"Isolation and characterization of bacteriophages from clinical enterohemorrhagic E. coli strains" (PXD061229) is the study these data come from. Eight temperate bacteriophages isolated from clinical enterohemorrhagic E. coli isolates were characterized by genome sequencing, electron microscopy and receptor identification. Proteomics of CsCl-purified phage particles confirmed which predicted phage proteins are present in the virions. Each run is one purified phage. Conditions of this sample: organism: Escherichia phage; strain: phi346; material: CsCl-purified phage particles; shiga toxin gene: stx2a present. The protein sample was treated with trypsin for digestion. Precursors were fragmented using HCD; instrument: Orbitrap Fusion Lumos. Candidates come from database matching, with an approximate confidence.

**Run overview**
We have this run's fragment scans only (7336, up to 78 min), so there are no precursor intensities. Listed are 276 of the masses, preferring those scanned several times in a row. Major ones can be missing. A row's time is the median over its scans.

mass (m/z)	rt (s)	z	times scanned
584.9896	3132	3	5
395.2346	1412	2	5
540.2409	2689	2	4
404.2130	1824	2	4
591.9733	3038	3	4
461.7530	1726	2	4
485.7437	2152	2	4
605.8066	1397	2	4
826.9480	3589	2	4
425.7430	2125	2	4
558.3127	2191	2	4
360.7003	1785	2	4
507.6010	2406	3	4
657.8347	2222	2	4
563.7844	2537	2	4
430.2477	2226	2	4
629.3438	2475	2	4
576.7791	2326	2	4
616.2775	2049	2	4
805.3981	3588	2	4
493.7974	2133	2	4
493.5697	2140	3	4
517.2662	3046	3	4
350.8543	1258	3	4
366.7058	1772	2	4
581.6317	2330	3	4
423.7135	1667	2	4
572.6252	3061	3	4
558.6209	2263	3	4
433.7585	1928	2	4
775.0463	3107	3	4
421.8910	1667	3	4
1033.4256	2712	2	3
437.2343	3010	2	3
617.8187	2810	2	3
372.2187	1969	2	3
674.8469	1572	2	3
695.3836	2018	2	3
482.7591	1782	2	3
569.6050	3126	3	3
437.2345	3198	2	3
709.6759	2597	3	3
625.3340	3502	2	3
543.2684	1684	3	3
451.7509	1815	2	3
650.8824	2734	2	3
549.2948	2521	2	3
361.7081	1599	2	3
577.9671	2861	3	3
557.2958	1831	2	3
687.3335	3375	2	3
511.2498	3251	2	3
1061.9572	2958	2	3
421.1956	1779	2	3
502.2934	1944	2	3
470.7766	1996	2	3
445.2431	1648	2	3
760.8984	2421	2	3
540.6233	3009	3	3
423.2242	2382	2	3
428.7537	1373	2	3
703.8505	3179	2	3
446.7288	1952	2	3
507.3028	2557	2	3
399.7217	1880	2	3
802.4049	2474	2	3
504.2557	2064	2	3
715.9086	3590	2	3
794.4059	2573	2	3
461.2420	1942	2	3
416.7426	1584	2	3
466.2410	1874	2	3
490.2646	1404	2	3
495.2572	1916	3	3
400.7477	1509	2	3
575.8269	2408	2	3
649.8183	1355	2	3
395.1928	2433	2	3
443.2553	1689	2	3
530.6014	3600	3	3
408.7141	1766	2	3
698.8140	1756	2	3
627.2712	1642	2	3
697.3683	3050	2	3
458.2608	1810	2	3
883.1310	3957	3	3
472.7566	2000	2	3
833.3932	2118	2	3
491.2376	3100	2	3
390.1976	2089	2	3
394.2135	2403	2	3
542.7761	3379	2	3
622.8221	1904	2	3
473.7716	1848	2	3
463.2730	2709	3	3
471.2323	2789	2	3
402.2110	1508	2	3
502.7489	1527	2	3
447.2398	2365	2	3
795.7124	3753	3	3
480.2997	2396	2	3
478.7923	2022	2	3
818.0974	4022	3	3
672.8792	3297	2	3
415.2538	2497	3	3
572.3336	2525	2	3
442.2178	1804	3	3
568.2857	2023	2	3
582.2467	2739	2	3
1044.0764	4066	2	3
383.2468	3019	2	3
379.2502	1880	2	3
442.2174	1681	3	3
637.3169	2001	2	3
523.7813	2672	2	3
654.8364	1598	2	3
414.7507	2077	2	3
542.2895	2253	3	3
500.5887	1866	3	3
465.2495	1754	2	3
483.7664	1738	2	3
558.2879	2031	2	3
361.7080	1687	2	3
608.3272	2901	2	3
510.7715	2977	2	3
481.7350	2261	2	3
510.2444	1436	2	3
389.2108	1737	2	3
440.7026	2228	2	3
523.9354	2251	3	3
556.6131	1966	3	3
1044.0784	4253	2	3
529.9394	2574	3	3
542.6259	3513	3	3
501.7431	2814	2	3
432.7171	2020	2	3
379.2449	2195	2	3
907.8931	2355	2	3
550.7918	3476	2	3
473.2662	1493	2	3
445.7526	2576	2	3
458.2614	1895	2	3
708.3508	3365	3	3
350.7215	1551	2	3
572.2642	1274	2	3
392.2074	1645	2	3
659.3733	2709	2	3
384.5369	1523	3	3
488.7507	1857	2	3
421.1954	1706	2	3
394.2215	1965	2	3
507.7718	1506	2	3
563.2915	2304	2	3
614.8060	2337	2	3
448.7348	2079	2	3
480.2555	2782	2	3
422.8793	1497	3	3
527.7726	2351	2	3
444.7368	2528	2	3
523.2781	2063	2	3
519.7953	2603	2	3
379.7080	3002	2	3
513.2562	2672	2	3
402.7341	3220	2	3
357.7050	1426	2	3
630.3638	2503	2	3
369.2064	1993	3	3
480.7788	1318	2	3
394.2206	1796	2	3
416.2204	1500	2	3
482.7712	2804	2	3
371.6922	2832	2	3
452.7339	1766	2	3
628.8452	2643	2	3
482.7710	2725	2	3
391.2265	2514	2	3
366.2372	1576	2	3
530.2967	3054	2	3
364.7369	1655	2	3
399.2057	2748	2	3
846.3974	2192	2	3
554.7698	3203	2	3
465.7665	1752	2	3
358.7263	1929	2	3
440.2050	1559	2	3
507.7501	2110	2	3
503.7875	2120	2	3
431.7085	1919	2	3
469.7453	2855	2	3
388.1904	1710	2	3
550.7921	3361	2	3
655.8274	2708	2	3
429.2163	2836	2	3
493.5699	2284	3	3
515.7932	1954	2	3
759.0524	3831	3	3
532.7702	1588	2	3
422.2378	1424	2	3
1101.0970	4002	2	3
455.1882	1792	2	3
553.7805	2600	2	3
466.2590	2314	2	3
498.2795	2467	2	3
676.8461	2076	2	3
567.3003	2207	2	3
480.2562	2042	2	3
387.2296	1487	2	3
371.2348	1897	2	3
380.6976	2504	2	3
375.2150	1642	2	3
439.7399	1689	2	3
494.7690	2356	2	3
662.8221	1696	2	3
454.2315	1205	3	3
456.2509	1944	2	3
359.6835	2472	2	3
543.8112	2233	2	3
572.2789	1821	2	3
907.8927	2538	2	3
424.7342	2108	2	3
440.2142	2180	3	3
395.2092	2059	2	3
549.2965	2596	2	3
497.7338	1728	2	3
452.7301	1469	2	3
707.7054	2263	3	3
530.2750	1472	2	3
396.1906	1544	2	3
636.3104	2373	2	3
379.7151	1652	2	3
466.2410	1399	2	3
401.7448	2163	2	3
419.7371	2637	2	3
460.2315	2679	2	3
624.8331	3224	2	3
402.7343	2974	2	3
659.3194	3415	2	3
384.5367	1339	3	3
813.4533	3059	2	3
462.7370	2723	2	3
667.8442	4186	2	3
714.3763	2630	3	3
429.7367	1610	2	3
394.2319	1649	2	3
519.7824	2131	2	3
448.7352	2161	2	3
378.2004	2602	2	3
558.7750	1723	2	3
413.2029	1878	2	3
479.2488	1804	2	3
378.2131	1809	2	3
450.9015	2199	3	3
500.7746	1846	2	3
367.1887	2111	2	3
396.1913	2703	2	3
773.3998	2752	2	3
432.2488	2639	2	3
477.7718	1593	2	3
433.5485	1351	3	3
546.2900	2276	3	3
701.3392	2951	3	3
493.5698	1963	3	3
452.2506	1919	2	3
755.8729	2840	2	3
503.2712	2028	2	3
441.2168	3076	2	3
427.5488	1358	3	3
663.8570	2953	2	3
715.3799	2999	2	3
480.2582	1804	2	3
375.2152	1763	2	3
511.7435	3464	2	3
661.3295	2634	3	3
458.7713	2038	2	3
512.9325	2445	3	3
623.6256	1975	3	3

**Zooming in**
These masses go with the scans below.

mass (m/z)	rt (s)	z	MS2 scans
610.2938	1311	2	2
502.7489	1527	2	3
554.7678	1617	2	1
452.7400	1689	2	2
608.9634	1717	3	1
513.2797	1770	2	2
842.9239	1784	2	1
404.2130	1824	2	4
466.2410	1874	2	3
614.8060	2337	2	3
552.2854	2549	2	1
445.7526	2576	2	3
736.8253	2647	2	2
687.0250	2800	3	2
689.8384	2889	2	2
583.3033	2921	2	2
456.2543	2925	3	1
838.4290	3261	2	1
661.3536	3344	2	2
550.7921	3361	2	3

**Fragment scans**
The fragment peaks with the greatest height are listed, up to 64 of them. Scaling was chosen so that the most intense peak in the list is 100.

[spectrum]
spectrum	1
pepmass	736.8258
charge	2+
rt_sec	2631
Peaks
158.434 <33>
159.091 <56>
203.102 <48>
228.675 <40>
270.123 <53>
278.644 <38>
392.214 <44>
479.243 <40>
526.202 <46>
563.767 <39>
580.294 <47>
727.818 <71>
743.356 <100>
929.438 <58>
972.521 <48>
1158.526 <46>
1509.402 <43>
Proposed peptides:
1. QWNDWYTSTSGK, high
Matched peaks: imm W = 159.091, y4 = 392.214, y5 = 479.243, b4-H2O = 526.202, y6 = 580.294, precursor-H2O^2 = 727.818, y7 = 743.356, y8 = 929.438

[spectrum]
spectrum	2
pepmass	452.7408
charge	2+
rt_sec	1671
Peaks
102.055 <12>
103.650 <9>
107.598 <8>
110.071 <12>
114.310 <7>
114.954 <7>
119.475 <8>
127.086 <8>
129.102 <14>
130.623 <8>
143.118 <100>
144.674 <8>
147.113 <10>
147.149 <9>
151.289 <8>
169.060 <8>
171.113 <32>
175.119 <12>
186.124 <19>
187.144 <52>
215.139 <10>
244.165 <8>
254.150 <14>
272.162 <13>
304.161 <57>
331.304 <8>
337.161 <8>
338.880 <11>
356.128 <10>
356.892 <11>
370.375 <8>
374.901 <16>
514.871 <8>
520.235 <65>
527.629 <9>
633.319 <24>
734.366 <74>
Proposed peptides:
1. GITITDER, high
Matched peaks: imm E = 102.055, a2 = 143.118, b2 = 171.113, y1 = 175.119, int IT-CO = 187.144, int IT = 215.139, a3 = 244.165, b3-H2O = 254.150, b3 = 272.162, y2 = 304.161, y4 = 520.235, y5 = 633.319, y6 = 734.366

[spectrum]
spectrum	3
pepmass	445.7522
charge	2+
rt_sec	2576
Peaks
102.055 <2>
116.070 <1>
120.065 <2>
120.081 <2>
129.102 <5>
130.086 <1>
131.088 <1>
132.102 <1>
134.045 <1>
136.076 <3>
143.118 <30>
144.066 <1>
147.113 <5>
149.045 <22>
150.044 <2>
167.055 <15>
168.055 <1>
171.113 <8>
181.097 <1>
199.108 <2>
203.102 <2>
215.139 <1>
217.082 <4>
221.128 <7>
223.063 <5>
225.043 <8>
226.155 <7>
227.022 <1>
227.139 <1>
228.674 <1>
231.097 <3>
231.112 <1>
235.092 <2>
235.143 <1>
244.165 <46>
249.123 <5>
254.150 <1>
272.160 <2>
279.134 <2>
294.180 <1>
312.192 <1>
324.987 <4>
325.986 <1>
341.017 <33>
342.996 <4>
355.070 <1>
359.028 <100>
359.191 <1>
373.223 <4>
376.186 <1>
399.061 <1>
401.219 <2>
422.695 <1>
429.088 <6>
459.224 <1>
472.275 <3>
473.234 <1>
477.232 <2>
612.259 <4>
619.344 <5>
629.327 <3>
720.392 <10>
Proposed peptides:
1. GLTFLDPK, high
Matched peaks: imm F = 120.081, y1-H2O = 129.102, y1-NH3 = 130.086, a2 = 143.118, y1 = 147.113, b2 = 171.113, y2-H2O = 226.155, y2-NH3 = 227.139, y2 = 244.165, b3-H2O = 254.150, b3 = 272.160, y3 = 359.191, int FLD = 376.186, b4-H2O = 401.219, y4 = 472.275, int TFLD = 477.232, y5 = 619.344, b6-H2O = 629.327, y6 = 720.392

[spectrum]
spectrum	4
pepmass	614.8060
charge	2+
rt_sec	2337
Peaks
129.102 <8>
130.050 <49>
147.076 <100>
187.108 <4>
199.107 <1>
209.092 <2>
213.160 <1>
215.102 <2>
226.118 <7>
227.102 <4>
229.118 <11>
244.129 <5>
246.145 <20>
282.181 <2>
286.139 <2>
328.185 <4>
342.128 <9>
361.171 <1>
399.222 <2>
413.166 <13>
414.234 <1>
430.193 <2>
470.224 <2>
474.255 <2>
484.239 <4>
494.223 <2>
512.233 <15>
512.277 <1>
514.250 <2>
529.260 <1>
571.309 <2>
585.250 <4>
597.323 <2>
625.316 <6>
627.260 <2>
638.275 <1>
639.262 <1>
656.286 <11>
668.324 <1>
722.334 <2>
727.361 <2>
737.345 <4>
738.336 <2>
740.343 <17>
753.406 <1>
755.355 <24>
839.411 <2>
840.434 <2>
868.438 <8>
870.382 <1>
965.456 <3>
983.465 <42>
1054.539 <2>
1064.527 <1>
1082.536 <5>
Proposed peptides:
1. DKPEDAVLDVQ, high
Matched peaks: y1-NH3 = 130.050, y1 = 147.076, int DV-CO = 187.108, int VL = 213.160, int DV = 215.102, b2-H2O = 226.118, b2-NH3 = 227.102, y2-NH3 = 229.118, b2 = 244.129, y2 = 246.145, int DAV = 286.139, int VLD = 328.185, int PED = 342.128, y3 = 361.171, int DAVL = 399.222, int PEDA = 413.166, b4 = 470.224, y4 = 474.255, int PEDAV = 512.233, b5 = 585.250, int PEDAVL = 625.316, b6-H2O = 638.275, b6-NH3 = 639.262, b6 = 656.286, a7 = 727.361, b7-H2O = 737.345, b7-NH3 = 738.336, b7 = 755.355, b8 = 868.438, b9-H2O = 965.456, b9 = 983.465, a10 = 1054.539, b10-H2O = 1064.527, b10 = 1082.536

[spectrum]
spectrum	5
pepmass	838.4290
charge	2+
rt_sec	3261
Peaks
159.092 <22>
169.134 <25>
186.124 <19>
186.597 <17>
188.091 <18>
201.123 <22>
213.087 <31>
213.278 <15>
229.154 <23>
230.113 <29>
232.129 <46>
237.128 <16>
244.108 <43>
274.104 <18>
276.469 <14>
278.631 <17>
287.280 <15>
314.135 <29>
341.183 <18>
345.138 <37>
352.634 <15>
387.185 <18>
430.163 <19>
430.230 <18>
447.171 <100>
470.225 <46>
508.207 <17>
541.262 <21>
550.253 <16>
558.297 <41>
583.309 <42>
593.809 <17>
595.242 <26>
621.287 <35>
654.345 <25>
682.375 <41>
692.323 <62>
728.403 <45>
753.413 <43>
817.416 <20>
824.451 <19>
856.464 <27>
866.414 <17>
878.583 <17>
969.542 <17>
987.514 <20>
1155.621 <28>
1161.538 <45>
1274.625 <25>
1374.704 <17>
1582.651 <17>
Proposed peptides:
1. AASDIYAPVSGEIVAVN, fairly high
Matched peaks: b3 = 230.113, y2 = 232.129, int ASD = 274.104, int PVSG = 341.183, b4 = 345.138, int ASDI = 387.185, int PVSGE = 470.225, int PVSGEI = 583.309, b6 = 621.287, b7 = 692.323, b12 = 1161.538, b13 = 1274.625

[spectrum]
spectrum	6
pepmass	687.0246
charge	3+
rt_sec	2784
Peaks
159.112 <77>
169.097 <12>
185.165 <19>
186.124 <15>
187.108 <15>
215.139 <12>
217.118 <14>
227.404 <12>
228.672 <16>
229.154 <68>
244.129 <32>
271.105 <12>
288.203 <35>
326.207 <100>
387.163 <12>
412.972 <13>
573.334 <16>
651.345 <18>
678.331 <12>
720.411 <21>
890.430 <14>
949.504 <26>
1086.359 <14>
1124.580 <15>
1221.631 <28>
Proposed peptides:
1. SVSVINHTPPGSYFAVDIR, fairly high
Matched peaks: a2 = 159.112, b2-H2O = 169.097, b2 = 187.108, y2 = 288.203, y5 = 573.334, y6 = 720.411, y10 = 1124.580, y11 = 1221.631

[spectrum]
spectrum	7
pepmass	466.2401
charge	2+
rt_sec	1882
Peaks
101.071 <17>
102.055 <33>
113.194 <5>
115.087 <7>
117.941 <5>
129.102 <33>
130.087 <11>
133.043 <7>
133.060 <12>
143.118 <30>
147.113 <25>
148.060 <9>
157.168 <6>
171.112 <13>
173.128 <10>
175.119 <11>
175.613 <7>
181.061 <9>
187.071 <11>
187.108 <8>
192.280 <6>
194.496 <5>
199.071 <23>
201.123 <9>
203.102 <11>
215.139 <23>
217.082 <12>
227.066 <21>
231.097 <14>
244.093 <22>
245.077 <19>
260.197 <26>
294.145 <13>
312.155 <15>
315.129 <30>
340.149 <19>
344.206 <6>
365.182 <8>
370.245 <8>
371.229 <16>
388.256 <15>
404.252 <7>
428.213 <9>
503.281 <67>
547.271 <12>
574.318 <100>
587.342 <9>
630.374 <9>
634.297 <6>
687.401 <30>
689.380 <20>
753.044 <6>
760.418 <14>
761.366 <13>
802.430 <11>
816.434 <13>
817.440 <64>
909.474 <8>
Proposed peptides:
1. EDLADQIK, high
Matched peaks: imm Q = 101.071, a1 = 102.055, y1-H2O = 129.102, y1-NH3 = 130.087, y1 = 147.113, int AD = 187.071, a2 = 217.082, b2-H2O = 227.066, int DQ = 244.093, b2 = 245.077, y2 = 260.197, int ADQ = 315.129, b3-H2O = 340.149, y6^2 = 344.206, y3-H2O = 370.245, y3-NH3 = 371.229, y3 = 388.256, int LADQ = 428.213, y4 = 503.281, y5 = 574.318, y6 = 687.401, y7 = 802.430

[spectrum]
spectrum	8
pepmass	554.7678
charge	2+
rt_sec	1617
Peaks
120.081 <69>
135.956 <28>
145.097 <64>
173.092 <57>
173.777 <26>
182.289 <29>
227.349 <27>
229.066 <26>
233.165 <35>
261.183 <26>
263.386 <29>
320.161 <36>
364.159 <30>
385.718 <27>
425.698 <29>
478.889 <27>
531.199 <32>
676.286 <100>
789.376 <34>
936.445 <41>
Proposed peptides:
1. TAFIDENNGK, fairly high
Matched peaks: imm F = 120.081, a2 = 145.097, b2 = 173.092, b3 = 320.161, y6 = 676.286, y7 = 789.376, y8 = 936.445

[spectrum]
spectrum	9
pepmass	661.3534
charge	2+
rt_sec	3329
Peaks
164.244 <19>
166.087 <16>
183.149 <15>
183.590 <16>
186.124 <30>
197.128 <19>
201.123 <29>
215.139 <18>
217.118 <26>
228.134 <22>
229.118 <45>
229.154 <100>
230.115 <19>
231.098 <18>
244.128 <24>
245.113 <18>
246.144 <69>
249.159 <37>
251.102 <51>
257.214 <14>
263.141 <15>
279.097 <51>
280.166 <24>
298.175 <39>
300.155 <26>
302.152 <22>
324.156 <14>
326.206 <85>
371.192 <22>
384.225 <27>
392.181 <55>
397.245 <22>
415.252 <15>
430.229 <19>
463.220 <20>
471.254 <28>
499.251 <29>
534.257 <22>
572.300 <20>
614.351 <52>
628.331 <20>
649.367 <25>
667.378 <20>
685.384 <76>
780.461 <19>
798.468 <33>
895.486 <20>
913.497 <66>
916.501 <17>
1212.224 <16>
Proposed peptides:
1. ITTVQAAIDYIN, high
Matched peaks: b2-H2O = 197.128, b2 = 215.139, y2-H2O = 228.134, y2-NH3 = 229.118, y2 = 246.144, b3-H2O = 298.175, int AID = 300.155, int AAID = 371.192, int QAAI = 384.225, y3-NH3 = 392.181, b4-H2O = 397.245, b4 = 415.252, int TTVQ = 430.229, int AIDY = 463.220, b6 = 614.351, b7-H2O = 667.378, b7 = 685.384, b8-H2O = 780.461, b8 = 798.468, b9-H2O = 895.486, b9 = 913.497

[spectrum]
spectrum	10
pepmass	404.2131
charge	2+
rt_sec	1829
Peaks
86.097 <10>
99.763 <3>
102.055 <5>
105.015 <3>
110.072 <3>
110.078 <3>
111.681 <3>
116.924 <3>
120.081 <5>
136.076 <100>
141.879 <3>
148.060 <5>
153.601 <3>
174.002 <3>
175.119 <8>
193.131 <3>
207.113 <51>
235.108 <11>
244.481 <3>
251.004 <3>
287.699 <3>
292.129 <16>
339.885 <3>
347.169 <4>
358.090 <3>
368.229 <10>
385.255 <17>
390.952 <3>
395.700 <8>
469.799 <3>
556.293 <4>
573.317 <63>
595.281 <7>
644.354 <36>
Proposed peptides:
1. YAGMPIR, fairly high
Matched peaks: imm L/I = 86.097, imm Y = 136.076, y1 = 175.119, a2 = 207.113, b2 = 235.108, b3 = 292.129, y3-NH3 = 368.229, y3 = 385.255, precursor-NH3^2 = 395.700, y5-NH3 = 556.293, y5 = 573.317, y6 = 644.354

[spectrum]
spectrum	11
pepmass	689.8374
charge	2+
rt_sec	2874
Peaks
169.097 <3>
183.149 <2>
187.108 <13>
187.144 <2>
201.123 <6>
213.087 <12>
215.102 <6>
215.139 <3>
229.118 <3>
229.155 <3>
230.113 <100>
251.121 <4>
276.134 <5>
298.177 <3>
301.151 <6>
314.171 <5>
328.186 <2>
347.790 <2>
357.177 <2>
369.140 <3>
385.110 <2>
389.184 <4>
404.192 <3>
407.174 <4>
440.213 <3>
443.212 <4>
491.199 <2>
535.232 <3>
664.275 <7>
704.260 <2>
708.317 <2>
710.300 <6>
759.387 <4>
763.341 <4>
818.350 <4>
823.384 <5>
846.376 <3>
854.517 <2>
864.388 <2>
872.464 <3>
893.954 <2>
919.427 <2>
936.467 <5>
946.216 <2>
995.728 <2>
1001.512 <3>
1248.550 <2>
Proposed peptides:
1. MFQQEVTITAPN, high
Matched peaks: int AP = 169.097, int TI-CO = 187.144, int VT = 201.123, y2-NH3 = 213.087, int TI = 215.139, int EV = 229.118, y2 = 230.113, a2 = 251.121, int FQ = 276.134, y3 = 301.151, int QEV = 357.177, int FQQ = 404.192, b3 = 407.174, b4 = 535.232, b5 = 664.275, b6 = 763.341, b7-H2O = 846.376, b7 = 864.388

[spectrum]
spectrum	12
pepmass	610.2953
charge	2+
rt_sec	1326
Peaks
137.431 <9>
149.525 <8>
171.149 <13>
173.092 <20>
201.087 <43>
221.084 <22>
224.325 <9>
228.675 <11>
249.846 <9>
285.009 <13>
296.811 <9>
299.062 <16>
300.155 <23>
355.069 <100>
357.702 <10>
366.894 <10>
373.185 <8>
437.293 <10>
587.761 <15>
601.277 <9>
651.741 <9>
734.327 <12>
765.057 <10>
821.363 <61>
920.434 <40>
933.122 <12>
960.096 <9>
Proposed peptides:
1. AEVVSDAEGTGGK, fairly high
Matched peaks: a2 = 173.092, b2 = 201.087, b3 = 300.155, b6 = 601.277, y8 = 734.327, y9 = 821.363, y10 = 920.434

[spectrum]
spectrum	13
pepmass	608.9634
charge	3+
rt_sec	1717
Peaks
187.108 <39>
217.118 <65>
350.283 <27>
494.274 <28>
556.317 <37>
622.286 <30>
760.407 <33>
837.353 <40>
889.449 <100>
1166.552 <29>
Proposed peptides:
1. RTQVAFGEVSESSADNK, fairly high
Matched peaks: int VS = 187.108, b5 = 556.317, b7 = 760.407, y8 = 837.353, b8 = 889.449

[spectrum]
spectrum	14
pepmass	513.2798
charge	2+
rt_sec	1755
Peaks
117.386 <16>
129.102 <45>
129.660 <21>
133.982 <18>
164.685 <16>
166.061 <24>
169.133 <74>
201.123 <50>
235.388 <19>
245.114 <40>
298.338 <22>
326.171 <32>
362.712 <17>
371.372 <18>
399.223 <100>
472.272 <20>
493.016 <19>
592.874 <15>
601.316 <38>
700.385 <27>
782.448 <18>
Proposed peptides:
1. EVPVEVKPE, high
Matched peaks: a2 = 201.123, y2 = 245.114, b3 = 326.171, y7^2 = 399.223, y4 = 472.272, y5 = 601.316, y6 = 700.385

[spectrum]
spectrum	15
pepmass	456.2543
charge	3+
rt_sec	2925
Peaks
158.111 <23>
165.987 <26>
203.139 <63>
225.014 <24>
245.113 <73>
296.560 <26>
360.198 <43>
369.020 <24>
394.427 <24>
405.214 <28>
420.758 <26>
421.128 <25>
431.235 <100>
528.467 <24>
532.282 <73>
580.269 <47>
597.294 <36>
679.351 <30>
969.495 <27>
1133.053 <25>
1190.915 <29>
Proposed peptides:
1. LYQVALFTAANR, fairly high
Matched peaks: y3 = 360.198, b3 = 405.214, y4 = 431.235, y5 = 532.282, y6 = 679.351

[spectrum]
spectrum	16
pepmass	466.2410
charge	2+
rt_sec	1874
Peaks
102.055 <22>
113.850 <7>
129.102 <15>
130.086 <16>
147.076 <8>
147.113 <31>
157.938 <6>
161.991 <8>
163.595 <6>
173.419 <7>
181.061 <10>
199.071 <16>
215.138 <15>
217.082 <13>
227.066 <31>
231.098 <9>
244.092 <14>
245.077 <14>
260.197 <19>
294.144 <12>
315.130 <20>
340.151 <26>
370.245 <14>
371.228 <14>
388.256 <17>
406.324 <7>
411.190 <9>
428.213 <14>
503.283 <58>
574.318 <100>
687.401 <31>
The same precursor as scan 7 and at about the same time. The peaks in common include that scan's b2, y1, y2, y3, y4, y5 and y6.
Proposed peptides:
1. EDLADQIK, high
Matched peaks: a1 = 102.055, y1-H2O = 129.102, y1-NH3 = 130.086, y1 = 147.113, a2 = 217.082, b2-H2O = 227.066, int DQ = 244.092, b2 = 245.077, y2 = 260.197, int ADQ = 315.130, b3-H2O = 340.151, y3-H2O = 370.245, y3-NH3 = 371.228, y3 = 388.256, b4-H2O = 411.190, int LADQ = 428.213, y4 = 503.283, y5 = 574.318, y6 = 687.401

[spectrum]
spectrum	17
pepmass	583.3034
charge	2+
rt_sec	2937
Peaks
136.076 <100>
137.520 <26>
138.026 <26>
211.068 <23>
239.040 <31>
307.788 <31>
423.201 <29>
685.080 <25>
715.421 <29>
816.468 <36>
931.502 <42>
Proposed peptides:
1. YADTWQLLR, fairly high
Matched peaks: imm Y = 136.076, y5 = 715.421, y6 = 816.468, y7 = 931.502

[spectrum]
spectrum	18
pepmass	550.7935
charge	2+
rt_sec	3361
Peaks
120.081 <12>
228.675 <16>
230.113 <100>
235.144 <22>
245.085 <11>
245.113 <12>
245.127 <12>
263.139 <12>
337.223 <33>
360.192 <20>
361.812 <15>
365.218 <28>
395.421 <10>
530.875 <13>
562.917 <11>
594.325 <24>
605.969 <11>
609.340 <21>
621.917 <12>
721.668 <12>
Proposed peptides: no confident match

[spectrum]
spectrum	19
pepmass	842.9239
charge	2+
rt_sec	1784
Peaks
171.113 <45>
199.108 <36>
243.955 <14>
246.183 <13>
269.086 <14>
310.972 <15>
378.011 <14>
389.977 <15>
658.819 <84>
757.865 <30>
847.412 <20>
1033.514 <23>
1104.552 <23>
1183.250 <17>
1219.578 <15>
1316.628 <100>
Proposed peptides:
1. VAPTPDASVEQTQDVK, fairly high
Matched peaks: b2 = 171.113, int PT = 199.108, y2 = 246.183, y12^2 = 658.819, y14^2 = 757.865, y7 = 847.412, y9 = 1033.514, y10 = 1104.552, y11 = 1219.578, y12 = 1316.628

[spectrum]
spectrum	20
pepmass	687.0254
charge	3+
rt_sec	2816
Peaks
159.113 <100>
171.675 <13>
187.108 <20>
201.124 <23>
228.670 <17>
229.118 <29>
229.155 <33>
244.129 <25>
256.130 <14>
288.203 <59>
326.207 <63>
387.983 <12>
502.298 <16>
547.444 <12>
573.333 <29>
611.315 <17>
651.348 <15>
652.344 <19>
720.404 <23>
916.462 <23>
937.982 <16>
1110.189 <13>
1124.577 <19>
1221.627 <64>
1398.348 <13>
Same precursor as scan 6. Recurring here: scan 6's b2, y2, y5, y6, y10 and y11.
Proposed peptides:
1. SVSVINHTPPGSYFAVDIR, fairly high
Matched peaks: a2 = 159.113, b2 = 187.108, int DI-CO = 201.124, int DI = 229.118, b3-H2O = 256.130, y2 = 288.203, y4 = 502.298, y5 = 573.333, y11^2 = 611.315, y6 = 720.404, y10 = 1124.577, y11 = 1221.627

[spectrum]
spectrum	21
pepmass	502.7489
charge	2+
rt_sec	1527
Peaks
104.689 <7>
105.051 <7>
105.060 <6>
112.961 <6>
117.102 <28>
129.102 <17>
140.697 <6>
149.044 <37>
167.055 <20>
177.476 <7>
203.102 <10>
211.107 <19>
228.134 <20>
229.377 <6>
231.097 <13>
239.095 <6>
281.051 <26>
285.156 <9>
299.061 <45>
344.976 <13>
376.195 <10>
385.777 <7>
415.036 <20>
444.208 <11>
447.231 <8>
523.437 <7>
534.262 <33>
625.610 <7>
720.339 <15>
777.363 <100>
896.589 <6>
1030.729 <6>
Proposed peptides:
1. VQGWSASGGR, high
Matched peaks: b2-NH3 = 211.107, b2 = 228.134, b3 = 285.156, y4 = 376.195, y9-H2O^2 = 444.208, y5 = 447.231, y6 = 534.262, y7 = 720.339, y8 = 777.363

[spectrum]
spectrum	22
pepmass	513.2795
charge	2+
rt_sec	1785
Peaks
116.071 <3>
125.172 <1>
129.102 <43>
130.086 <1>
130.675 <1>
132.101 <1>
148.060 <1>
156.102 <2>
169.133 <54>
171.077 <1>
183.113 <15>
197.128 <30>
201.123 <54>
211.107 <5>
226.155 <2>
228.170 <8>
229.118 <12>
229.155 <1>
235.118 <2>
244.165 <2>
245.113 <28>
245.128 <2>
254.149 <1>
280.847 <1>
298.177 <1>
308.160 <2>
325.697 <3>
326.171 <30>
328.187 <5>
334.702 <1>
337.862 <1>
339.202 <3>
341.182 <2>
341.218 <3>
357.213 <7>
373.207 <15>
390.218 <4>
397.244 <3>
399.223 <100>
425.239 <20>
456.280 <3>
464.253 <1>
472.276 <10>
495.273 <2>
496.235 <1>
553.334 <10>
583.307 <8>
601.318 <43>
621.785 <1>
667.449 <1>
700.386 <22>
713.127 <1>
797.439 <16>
The same precursor as scan 14. The peaks in common include that scan's b3, y2, y4, y5, y6 and y7^2.
Proposed peptides:
1. EVPVEVKPE, high
Matched peaks: y1 = 148.060, int VP-CO = 169.133, int VP = 197.128, a2 = 201.123, b2-H2O = 211.107, int KP = 226.155, int VK = 228.170, b2 = 229.118, y2 = 245.113, a3 = 298.177, b3-H2O = 308.160, b3 = 326.171, int VEV = 328.187, int EVK-H2O = 339.202, int EVK = 357.213, y3 = 373.207, y7-H2O^2 = 390.218, a4 = 397.244, y7^2 = 399.223, b4 = 425.239, int VEVK = 456.280, y4 = 472.276, int PVEVK = 553.334, y5-H2O = 583.307, y5 = 601.318, y6 = 700.386, y7 = 797.439

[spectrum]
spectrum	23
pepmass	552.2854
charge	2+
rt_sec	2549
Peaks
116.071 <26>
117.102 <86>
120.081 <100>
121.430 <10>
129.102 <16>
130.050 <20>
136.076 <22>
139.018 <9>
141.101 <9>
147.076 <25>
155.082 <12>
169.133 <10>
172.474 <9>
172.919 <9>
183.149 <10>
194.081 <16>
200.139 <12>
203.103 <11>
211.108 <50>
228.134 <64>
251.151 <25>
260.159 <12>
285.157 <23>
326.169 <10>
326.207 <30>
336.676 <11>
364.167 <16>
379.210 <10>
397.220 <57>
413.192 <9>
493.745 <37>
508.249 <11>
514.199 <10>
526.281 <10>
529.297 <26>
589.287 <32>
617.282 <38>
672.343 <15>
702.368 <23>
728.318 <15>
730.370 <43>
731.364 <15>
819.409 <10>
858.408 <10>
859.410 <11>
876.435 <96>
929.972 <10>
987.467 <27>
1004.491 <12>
Proposed peptides:
1. VQGFFQHLQ, high
Matched peaks: imm F = 120.081, y1-NH3 = 130.050, y1 = 147.076, a2 = 200.139, b2-NH3 = 211.108, b2 = 228.134, int HL = 251.151, y2 = 260.159, b3 = 285.157, y5^2 = 336.676, y3-H2O = 379.210, y3 = 397.220, int FQH = 413.192, y4-NH3 = 508.249, y5 = 672.343, y6 = 819.409, y7-NH3 = 859.410, y7 = 876.435, y8-NH3 = 987.467, y8 = 1004.491

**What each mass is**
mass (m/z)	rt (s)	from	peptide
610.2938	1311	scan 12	AEVVSDAEGTGGK
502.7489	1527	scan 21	VQGWSASGGR
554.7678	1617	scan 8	TAFIDENNGK
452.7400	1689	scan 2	GITITDER
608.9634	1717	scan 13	RTQVAFGEVSESSADNK
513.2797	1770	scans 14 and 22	EVPVEVKPE
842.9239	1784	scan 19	VAPTPDASVEQTQDVK
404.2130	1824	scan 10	YAGMPIR
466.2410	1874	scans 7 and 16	EDLADQIK
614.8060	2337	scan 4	DKPEDAVLDVQ
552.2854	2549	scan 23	VQGFFQHLQ
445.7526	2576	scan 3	GLTFLDPK
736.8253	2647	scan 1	QWNDWYTSTSGK
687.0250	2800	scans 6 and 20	SVSVINHTPPGSYFAVDIR
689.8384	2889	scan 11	MFQQEVTITAPN
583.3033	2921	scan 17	YADTWQLLR
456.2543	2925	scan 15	LYQVALFTAANR
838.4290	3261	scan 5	AASDIYAPVSGEIVAVN
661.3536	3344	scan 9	ITTVQAAIDYIN
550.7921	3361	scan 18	unknown